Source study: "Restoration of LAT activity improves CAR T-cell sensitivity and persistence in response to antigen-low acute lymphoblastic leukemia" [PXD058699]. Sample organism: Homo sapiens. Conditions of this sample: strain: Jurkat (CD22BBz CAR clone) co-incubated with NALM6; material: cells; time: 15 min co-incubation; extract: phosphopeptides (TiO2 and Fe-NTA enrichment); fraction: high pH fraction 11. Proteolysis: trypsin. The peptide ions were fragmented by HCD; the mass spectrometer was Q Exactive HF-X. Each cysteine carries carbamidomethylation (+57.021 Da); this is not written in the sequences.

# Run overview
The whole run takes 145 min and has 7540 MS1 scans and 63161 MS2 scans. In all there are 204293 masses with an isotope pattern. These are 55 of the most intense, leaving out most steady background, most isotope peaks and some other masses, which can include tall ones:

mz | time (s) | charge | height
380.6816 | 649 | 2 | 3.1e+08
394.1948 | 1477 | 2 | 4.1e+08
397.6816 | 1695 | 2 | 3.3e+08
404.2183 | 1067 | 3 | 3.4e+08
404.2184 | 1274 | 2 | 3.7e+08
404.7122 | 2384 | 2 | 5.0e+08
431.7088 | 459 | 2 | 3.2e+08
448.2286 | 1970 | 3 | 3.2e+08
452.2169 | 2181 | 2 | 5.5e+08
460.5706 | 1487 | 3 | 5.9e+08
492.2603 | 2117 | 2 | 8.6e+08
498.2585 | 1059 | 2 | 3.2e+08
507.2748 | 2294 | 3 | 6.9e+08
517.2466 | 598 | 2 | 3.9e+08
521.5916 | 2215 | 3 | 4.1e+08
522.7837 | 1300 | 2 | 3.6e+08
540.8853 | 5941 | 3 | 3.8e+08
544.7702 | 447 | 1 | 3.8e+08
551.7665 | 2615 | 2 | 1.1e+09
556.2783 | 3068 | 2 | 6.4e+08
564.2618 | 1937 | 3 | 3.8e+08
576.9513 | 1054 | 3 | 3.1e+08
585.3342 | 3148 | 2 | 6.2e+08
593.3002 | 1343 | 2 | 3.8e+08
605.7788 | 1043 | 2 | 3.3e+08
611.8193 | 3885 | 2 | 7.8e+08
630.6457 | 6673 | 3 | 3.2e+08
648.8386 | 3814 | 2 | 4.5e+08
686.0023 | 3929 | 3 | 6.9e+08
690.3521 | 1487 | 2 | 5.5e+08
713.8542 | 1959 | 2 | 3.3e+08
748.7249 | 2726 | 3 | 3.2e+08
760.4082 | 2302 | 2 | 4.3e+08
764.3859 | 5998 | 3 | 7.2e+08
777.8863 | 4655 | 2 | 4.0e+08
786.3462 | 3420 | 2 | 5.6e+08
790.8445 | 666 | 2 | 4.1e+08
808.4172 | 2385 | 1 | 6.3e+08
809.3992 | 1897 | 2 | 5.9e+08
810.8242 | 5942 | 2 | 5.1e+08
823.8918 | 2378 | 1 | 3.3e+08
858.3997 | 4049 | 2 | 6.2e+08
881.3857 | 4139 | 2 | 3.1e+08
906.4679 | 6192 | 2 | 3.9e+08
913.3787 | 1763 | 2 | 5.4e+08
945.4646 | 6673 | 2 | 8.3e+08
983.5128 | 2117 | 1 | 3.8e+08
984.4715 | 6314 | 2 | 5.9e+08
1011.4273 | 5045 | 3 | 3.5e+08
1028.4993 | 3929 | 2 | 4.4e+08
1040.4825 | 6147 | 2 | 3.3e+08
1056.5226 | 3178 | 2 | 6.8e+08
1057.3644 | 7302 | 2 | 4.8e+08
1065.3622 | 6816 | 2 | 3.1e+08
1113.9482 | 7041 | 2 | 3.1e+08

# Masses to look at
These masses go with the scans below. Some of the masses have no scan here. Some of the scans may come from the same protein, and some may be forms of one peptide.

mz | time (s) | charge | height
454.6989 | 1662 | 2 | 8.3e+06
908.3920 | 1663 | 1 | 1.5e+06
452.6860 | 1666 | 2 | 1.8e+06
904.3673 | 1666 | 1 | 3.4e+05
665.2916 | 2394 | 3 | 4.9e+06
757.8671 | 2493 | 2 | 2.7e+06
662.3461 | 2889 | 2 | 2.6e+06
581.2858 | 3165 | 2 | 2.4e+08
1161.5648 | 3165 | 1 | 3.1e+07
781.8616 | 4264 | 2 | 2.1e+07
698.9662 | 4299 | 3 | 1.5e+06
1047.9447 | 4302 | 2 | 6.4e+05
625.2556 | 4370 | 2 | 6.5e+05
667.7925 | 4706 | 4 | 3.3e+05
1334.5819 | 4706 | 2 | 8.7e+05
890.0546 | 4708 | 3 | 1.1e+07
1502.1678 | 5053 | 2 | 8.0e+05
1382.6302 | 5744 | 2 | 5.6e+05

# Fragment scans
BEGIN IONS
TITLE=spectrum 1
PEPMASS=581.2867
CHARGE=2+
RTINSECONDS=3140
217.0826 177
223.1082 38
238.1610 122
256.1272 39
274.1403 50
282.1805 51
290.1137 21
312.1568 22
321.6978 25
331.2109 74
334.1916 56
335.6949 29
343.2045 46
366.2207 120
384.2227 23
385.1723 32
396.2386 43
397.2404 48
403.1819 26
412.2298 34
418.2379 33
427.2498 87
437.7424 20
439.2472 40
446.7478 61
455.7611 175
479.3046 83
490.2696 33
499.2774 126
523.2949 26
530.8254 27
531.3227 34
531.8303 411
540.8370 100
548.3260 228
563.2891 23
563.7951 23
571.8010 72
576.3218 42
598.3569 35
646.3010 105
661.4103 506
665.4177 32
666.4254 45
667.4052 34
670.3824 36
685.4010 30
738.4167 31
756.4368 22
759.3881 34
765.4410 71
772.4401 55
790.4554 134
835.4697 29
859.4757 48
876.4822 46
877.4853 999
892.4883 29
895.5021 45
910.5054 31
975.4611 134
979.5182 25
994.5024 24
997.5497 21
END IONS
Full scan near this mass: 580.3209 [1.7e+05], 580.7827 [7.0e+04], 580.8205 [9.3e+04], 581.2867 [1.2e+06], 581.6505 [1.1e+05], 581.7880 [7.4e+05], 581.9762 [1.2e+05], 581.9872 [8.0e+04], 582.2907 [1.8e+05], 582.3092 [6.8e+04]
Peak assignments: 238.1610 y2, 366.2207 y3, 479.3046 y4, 646.3010 y5, 759.3881 y6, 975.4611 y8, 274.1403 b3, 403.1819 b4, 548.3260 y5-H3PO4, 661.4103 y6-H3PO4, 331.2109 y6-H3PO4++, 790.4554 y7-H3PO4, 877.4853 y8-H3PO4, 439.2472 y8-H3PO4++, 256.1272 b3-H2O, 385.1723 b4-H2O, 217.0826 internal SE
Best match: SVSELS[+79.9663]LQGR[+6.0201] (near certain)

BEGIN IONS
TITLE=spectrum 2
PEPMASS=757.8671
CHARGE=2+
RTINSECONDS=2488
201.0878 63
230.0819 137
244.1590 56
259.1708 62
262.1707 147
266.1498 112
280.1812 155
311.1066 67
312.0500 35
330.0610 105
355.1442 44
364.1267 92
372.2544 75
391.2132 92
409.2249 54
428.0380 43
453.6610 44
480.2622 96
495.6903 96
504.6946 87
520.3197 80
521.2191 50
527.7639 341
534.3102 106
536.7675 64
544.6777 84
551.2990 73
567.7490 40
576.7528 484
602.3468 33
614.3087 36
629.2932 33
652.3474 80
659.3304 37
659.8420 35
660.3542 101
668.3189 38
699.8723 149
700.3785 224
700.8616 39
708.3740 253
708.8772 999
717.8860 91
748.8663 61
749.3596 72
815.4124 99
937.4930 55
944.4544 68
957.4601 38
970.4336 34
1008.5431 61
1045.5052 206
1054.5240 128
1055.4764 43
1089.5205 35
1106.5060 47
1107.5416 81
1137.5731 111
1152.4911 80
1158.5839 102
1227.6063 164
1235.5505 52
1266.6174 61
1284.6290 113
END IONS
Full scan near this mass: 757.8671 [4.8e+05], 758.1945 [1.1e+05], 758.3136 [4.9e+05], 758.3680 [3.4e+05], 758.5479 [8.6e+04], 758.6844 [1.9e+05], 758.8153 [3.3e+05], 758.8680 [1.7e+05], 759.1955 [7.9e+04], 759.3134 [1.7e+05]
Peak assignments: 280.1812 y2, 409.2249 y3, 480.2622 y4, 551.2990 y5, 652.3474 y6, 815.4124 y7, 944.4544 y8, 1045.5052 y9, 1158.5839 y10, 1106.5060 b10, 1235.5505 b11, 262.1707 y2-H2O, 391.2132 y3-H2O, 1227.6063 y11-H3PO4, 614.3087 y11-H3PO4++, 1284.6290 y12-H3PO4, 259.1708 b3-H3PO4, 372.2544 b4-H3PO4, 602.3468 b6-H3PO4, 937.4930 b9-H3PO4, 1137.5731 b11-H3PO4, 1266.6174 b12-H3PO4, 708.8772 parent-H3PO4++, 748.8663 parent-H2O++, 749.3596 parent-NH3++, 201.0878 internal AE
Best match: K[+4.0251]GS[+79.9663]ITEYTAAEEK[+4.0251] (near certain)

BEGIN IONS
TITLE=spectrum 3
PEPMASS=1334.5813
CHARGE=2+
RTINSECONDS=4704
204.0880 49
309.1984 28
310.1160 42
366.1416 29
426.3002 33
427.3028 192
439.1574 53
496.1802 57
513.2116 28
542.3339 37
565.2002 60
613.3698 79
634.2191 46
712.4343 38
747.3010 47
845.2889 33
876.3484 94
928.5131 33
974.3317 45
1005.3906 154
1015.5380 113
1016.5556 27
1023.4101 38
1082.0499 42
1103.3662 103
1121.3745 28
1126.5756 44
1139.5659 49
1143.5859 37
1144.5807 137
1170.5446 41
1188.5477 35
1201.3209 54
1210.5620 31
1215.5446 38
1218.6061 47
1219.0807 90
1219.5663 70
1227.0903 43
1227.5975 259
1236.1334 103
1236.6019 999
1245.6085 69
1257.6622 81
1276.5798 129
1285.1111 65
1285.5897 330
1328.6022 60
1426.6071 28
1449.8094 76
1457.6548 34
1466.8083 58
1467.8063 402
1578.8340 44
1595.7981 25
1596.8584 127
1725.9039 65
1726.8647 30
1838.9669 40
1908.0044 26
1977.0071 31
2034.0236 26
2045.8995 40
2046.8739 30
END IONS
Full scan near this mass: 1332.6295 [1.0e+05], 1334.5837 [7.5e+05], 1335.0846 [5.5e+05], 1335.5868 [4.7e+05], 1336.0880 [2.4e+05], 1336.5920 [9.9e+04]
Peak assignments: 427.3028 y3, 542.3339 y4, 613.3698 y5, 712.4343 y6, 928.5131 y8, 1015.5380 y9, 1144.5807 y10, 1257.6622 y11, 1467.8063 y13, 1596.8584 y14, 1725.9039 y15, 1838.9669 y16, 310.1160 b3, 439.1574 b4, 496.1802 b5, 1201.3209 b10, 1126.5756 y10-H2O, 1449.8094 y13-H2O, 1578.8340 y14-H2O, 1908.0044 y17-H3PO4, 1188.5477 y21-H3PO4++, 565.2002 b6-H3PO4, 845.2889 b8-H3PO4, 974.3317 b9-H3PO4, 1103.3662 b10-H3PO4, 1426.6071 b13-H3PO4, 1285.5897 parent-H3PO4++
Best match: GHDEGS[+79.9663]S[+79.9663]LEEPLIESSEVADNR[+6.0201]K[+4.0251] (near certain)

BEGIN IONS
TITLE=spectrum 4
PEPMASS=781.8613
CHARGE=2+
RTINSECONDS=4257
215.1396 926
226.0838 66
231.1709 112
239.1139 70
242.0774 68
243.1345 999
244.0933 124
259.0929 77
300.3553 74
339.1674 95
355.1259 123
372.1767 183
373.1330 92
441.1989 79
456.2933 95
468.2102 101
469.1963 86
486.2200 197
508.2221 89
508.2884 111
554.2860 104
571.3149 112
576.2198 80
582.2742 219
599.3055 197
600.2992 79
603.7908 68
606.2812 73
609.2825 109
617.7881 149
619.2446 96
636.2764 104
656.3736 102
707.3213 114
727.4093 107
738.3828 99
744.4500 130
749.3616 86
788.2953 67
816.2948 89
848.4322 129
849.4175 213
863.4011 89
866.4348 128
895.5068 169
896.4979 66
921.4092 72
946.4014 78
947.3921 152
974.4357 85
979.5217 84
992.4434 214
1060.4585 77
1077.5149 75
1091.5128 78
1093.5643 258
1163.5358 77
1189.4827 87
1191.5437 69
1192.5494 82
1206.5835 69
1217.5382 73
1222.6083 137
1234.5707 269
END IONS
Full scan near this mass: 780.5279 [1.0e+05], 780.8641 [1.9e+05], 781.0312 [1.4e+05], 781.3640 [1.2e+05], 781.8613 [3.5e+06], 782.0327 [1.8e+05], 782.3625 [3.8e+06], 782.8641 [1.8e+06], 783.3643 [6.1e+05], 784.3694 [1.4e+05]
Peak assignments: 231.1709 y2, 707.3213 y6, 1191.5437 y10, 243.1345 b2, 372.1767 b3, 486.2200 b4, 599.3055 b5, 508.2884 y5-H3PO4, 738.3828 y7-H3PO4, 866.4348 y8-H3PO4, 946.4014 y8-H2O, 947.3921 y8-NH3, 979.5217 y9-H3PO4, 1093.5643 y10-H3PO4, 1222.6083 y11-H3PO4, 468.2102 b4-H2O, 469.1963 b4-NH3, 582.2742 b5-NH3, 1163.5358 b10-H3PO4, 1234.5707 b11-H3PO4, 617.7881 b11-H3PO4++, 215.1396 a2, 226.0838 internal EN-H2O, 239.1139 internal TH, 244.0933 internal EN, 259.0929 internal EE, 1192.5494 y10 13C
Best match: LEENLQETHS[+79.9663]AVL (likely) / LEENLQET[+79.9663]HSAVL (long shot)
Same sequence; the site is what is uncertain.

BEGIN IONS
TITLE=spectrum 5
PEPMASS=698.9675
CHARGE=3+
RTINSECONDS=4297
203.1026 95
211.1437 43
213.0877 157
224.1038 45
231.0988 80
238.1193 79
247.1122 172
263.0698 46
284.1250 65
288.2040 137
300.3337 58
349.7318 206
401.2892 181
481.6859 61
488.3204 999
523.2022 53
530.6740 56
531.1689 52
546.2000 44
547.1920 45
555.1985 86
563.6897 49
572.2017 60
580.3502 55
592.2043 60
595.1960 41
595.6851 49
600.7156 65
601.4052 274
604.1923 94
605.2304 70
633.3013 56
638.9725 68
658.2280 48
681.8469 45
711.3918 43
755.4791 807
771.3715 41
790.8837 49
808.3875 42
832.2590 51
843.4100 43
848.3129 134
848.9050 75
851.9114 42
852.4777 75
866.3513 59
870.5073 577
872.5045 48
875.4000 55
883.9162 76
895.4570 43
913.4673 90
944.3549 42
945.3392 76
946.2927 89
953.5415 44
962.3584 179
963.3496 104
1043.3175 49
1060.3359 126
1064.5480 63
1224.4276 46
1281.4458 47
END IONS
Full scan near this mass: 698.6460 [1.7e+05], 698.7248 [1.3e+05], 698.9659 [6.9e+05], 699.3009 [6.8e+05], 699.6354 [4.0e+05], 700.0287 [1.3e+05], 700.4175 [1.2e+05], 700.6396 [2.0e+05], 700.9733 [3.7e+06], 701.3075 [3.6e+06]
Peak assignments: 288.2040 y2, 401.2892 y3, 488.3204 y4, 601.4052 y5, 349.7318 y6++, 755.4791 y7, 870.5073 y8, 231.0988 b2, 953.5415 y9-CH4SO, 790.8837 y14-H3PO4++, 883.9162 y16-H3PO4++, 213.0877 b2-H2O, 284.1250 b3-H2O, 832.2590 b7-H2O, 946.2927 b8-H2O, 1060.3359 b9-H2O, 530.6740 b9-H2O++, 531.1689 b9-NH3++, 604.1923 b10-H2O++, 203.1026 a2, 211.1437 internal PI, 263.0698 internal M[+15.9949]D
Best match: ETADS[+79.9663]HENNM[+15.9949]DGPISLIR (near certain)

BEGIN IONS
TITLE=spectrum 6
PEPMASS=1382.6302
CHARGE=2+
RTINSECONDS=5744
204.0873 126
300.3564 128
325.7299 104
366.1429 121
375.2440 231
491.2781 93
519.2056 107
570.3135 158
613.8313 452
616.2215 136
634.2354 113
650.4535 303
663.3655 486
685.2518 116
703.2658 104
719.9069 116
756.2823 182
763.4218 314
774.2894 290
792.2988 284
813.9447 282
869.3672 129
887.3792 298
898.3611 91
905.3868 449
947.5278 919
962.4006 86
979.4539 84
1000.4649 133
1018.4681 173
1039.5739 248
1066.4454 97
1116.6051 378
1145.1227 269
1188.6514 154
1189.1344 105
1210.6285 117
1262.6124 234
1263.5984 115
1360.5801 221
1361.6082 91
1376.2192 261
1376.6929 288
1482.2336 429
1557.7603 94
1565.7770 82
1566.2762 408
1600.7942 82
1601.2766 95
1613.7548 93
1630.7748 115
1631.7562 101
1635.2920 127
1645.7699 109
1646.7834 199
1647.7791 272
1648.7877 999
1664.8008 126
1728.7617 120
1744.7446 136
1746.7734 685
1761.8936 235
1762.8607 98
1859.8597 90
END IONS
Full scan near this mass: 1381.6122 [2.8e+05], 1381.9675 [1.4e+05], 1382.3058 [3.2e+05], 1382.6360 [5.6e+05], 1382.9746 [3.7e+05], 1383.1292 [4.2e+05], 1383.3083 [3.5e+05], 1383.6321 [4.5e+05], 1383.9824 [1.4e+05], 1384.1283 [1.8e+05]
Peak assignments: 962.4006 y8, 1360.5801 y12, 1746.7734 y16, 1859.8597 y17, 634.2354 b7, 792.2988 b9, 905.3868 b10, 1018.4681 b11, 979.4539 y9-H3PO4, 1262.6124 y12-H3PO4, 1648.7877 y16-H3PO4, 1728.7617 y16-H2O, 1761.8936 y17-H3PO4, 616.2215 b7-H2O, 703.2658 b8-H2O, 774.2894 b9-H2O, 887.3792 b10-H2O, 1000.4649 b11-H2O, 366.1429 internal S[+79.9663]VV
Best match: DSGSDTASAIIPSTTPSVDSDDES[+79.9663]VVK[+4.0251] (likely) / DSGSDTASAIIPSTTPSVDS[+79.9663]DDESVVK[+4.0251] (long shot)
Same sequence; the site is what is uncertain.

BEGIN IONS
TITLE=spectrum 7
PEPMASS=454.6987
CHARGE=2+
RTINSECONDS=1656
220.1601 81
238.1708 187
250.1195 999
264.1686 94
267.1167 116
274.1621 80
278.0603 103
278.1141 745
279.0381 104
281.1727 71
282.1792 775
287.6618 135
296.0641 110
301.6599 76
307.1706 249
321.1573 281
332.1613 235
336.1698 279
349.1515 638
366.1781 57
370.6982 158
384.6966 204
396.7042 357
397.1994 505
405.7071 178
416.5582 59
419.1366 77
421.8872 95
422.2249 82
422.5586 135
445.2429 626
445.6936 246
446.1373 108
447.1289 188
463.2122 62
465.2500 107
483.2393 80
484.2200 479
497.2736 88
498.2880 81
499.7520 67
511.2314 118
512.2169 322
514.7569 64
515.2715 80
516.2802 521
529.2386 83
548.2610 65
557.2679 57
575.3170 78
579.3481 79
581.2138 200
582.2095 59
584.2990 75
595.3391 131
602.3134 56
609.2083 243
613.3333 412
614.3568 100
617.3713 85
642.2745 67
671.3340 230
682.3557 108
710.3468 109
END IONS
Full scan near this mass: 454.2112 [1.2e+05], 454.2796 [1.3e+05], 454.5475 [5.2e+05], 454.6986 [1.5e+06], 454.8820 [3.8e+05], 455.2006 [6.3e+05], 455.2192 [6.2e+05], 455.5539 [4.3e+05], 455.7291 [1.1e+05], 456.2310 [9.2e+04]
Peak assignments: 282.1792 y2, 445.2429 y3, 516.2802 y4, 613.3333 y5, 307.1706 y5++, 296.0641 b2, 264.1686 y2-H2O, 682.3557 y6-H3PO4, 279.0381 b2-NH3, 366.1781 b4-H3PO4, 447.1289 b4-NH3, 529.2386 b5-H3PO4, 609.2083 b5-H2O, 405.7071 parent-H3PO4++, 445.6936 parent-H2O++, 332.1613 internal PAY
Best match: QS[+79.9663]PAYMK[+4.0251] (near certain)

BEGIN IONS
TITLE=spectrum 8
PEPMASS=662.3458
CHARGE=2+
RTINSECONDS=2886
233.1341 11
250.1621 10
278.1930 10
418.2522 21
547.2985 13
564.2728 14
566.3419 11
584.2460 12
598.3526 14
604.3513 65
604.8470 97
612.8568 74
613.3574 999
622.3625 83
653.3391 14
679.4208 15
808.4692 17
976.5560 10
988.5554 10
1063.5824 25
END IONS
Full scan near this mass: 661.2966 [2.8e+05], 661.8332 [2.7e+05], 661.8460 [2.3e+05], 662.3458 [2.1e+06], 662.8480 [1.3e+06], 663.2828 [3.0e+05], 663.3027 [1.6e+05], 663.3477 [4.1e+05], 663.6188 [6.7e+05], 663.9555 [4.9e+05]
Peak assignments: 566.3419 y5, 679.4208 y6, 808.4692 y7, 250.1621 b2, 976.5560 y9-H3PO4, 1063.5824 y10-H3PO4, 233.1341 b2-NH3, 418.2522 b4-H3PO4, 547.2985 b5-H3PO4, 988.5554 b9-H3PO4, 613.3574 parent-H3PO4++, 653.3391 parent-H2O++
Best match: R[+6.0201]SVS[+79.9663]ELSLQGR[+6.0201] (very likely)

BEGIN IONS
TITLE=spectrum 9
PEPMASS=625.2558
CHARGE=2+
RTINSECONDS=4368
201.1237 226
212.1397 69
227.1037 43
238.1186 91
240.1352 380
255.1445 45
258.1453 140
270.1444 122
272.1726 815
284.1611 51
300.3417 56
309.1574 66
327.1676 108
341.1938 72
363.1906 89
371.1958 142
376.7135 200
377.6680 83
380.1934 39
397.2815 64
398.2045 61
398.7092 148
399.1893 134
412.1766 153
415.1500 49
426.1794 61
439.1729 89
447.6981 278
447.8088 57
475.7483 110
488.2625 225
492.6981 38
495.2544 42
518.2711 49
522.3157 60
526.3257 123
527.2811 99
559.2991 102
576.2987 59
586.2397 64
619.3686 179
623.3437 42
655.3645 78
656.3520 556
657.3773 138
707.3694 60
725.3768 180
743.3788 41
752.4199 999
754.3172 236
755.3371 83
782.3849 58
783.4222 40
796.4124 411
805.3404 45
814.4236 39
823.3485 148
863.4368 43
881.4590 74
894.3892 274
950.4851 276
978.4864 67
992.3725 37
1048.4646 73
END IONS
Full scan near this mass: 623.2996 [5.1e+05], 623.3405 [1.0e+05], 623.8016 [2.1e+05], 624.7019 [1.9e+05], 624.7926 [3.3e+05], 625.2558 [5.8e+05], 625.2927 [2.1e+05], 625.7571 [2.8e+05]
Peak assignments: 272.1726 y2, 439.1729 y3, 586.2397 y4, 377.6680 y6++, 992.3725 y8, 258.1453 b3, 255.1445 y2-NH3, 341.1938 y3-H3PO4, 488.2625 y4-H3PO4, 559.2991 y5-H3PO4, 656.3520 y6-H3PO4, 823.3485 y7-H3PO4, 412.1766 y7-H3PO4++, 894.3892 y8-H3PO4, 447.6981 y8-H3PO4++, 240.1352 b3-H2O, 398.2045 b5-H3PO4, 495.2544 b6-H3PO4, 201.1237 internal SL
Best match: GSLAS[+79.9663]PAFS[+79.9663]PR (near certain)

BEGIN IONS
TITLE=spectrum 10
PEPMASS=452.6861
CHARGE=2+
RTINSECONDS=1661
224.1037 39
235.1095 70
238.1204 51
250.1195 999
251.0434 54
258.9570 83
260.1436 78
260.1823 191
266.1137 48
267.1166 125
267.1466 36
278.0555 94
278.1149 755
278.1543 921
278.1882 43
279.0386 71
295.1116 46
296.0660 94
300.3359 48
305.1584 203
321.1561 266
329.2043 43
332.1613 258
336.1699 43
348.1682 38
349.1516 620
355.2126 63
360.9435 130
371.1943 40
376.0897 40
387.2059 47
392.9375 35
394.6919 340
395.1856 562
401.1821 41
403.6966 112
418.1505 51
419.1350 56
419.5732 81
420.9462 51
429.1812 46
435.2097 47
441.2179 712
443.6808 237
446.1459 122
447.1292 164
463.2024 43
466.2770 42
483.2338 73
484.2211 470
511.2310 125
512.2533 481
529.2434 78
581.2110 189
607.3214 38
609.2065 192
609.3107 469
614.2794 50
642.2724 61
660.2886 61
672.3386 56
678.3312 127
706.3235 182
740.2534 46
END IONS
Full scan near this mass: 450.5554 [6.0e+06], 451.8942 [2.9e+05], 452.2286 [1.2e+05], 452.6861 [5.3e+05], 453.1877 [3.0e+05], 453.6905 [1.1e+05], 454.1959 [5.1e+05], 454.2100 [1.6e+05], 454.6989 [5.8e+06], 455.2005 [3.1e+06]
Relative to scan 7, this peptide measures about 4.03 Da lighter. Recurring here: that scan's b2. Moved by the same mass, divided by the ion's charge: that scan's y2 to 278.1543, y3 to 441.2179, y4 to 512.2533, y5 to 609.3107, y5++ to 305.1584.
Peak assignments: 278.1543 y2, 441.2179 y3, 512.2533 y4, 609.3107 y5, 305.1584 y5++, 296.0660 b2, 260.1436 y2-H2O, 678.3312 y6-H3PO4, 278.0555 b2-H2O, 279.0386 b2-NH3, 376.0897 b3-NH3, 446.1459 b4-H2O, 447.1292 b4-NH3, 529.2434 b5-H3PO4, 609.2065 b5-H2O, 660.2886 b6-H3PO4, 740.2534 b6-H2O, 403.6966 parent-H3PO4++, 443.6808 parent-H2O++, 332.1613 internal PAY, 463.2024 internal PAYM
Best match: QS[+79.9663]PAYMK (near certain)

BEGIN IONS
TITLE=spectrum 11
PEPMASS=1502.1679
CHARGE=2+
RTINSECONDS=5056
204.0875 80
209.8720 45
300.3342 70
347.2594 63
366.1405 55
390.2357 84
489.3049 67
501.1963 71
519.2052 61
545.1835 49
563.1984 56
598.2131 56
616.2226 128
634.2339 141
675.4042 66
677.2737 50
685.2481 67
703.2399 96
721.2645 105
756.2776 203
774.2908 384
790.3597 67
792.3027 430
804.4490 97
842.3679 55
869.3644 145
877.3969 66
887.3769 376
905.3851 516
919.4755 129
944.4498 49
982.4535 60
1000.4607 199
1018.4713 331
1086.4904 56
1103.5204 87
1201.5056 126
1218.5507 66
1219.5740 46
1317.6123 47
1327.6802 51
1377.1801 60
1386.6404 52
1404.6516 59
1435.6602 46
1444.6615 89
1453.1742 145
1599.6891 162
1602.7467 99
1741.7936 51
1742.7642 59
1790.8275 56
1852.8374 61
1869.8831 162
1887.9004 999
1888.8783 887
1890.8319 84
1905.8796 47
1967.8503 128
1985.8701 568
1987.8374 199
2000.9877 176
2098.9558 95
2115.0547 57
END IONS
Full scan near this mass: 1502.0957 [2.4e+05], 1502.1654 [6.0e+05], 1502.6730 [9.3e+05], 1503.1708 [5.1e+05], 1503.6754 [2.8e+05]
Peak assignments: 390.2357 y3, 489.3049 y4, 675.4042 y6, 804.4490 y7, 919.4755 y8, 1201.5056 y10, 1599.6891 y14, 1985.8701 y18, 2098.9558 y19, 1444.6615 y28++, 563.1984 b6, 634.2339 b7, 721.2645 b8, 792.3027 b9, 905.3851 b10, 1018.4713 b11, 1404.6516 b15, 1103.5204 y10-H3PO4, 1218.5507 y11-H3PO4, 1317.6123 y12-H3PO4, 1602.7467 y15-H3PO4, 842.3679 y15-NH3++, 1790.8275 y17-H3PO4, 1887.9004 y18-H3PO4, 1967.8503 y18-H2O, 944.4498 y18-H3PO4++, 2000.9877 y19-H3PO4, 1435.6602 y28-H2O++, 545.1835 b6-H2O, 616.2226 b7-H2O, 774.2908 b9-H2O, 887.3769 b10-H2O, 1000.4607 b11-H2O, 1386.6404 b15-H2O, 877.3969 a10, 1453.1742 parent-H3PO4++
Best match: DSGSDTASAIIPSTTPSVDS[+79.9663]DDESVVKDK (near certain)

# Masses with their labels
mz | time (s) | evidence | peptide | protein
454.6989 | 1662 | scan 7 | QS[+79.9663]PAYMK[+4.0251] | IKZF2
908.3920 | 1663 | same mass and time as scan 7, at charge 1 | QS[+79.9663]PAYMK[+4.0251] | IKZF2
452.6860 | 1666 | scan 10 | QS[+79.9663]PAYMK | IKZF2
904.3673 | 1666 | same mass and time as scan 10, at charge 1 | QS[+79.9663]PAYMK | IKZF2
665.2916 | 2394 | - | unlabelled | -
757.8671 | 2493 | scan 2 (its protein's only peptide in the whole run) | K[+4.0251]GS[+79.9663]ITEYTAAEEK[+4.0251] | BNIP2 (rests on one peptide)
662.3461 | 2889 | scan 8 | R[+6.0201]SVS[+79.9663]ELSLQGR[+6.0201] | RASIP1
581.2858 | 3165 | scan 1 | SVSELS[+79.9663]LQGR[+6.0201] | RASIP1
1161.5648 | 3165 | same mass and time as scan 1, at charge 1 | SVSELS[+79.9663]LQGR[+6.0201] | RASIP1
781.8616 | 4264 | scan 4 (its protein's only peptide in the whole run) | LEENLQETHS[+79.9663]AVL (site uncertain) | SLC35F2 (rests on one peptide)
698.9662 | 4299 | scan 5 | ETADS[+79.9663]HENNM[+15.9949]DGPISLIR | IKZF2
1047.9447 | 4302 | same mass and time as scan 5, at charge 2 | ETADS[+79.9663]HENNM[+15.9949]DGPISLIR | IKZF2
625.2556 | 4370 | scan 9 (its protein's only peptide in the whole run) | GSLAS[+79.9663]PAFS[+79.9663]PR | SHANK3 (rests on one peptide)
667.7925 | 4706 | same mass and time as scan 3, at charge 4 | GHDEGS[+79.9663]S[+79.9663]LEEPLIESSEVADNR[+6.0201]K[+4.0251] | IKZF2
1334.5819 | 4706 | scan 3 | GHDEGS[+79.9663]S[+79.9663]LEEPLIESSEVADNR[+6.0201]K[+4.0251] | IKZF2
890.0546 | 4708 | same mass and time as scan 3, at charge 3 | GHDEGS[+79.9663]S[+79.9663]LEEPLIESSEVADNR[+6.0201]K[+4.0251] | IKZF2
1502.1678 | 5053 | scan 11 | DSGSDTASAIIPSTTPSVDS[+79.9663]DDESVVKDK | RAB11FIP1
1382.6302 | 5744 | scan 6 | DSGSDTASAIIPSTTPSVDSDDES[+79.9663]VVK[+4.0251] (site uncertain) | RAB11FIP1

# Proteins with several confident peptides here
- Scans 1 and 8: 2 peptides of Ras-interacting protein 1 (RASIP1, Q5U651). These scans cover residues 325-335 of its 963 residues.
- Scans 3, 5, 7 and 10: 3 peptides of Zinc finger protein Helios (IKZF2, Q9UKS7). These scans cover residues 73-95, 371-388 and 432-438 of its 526 residues.
- Scans 6 and 11: 2 peptides of Rab11 family-interacting protein 1 (RAB11FIP1, Q6WKZ4). These scans cover residues 183-211 of its 1283 residues.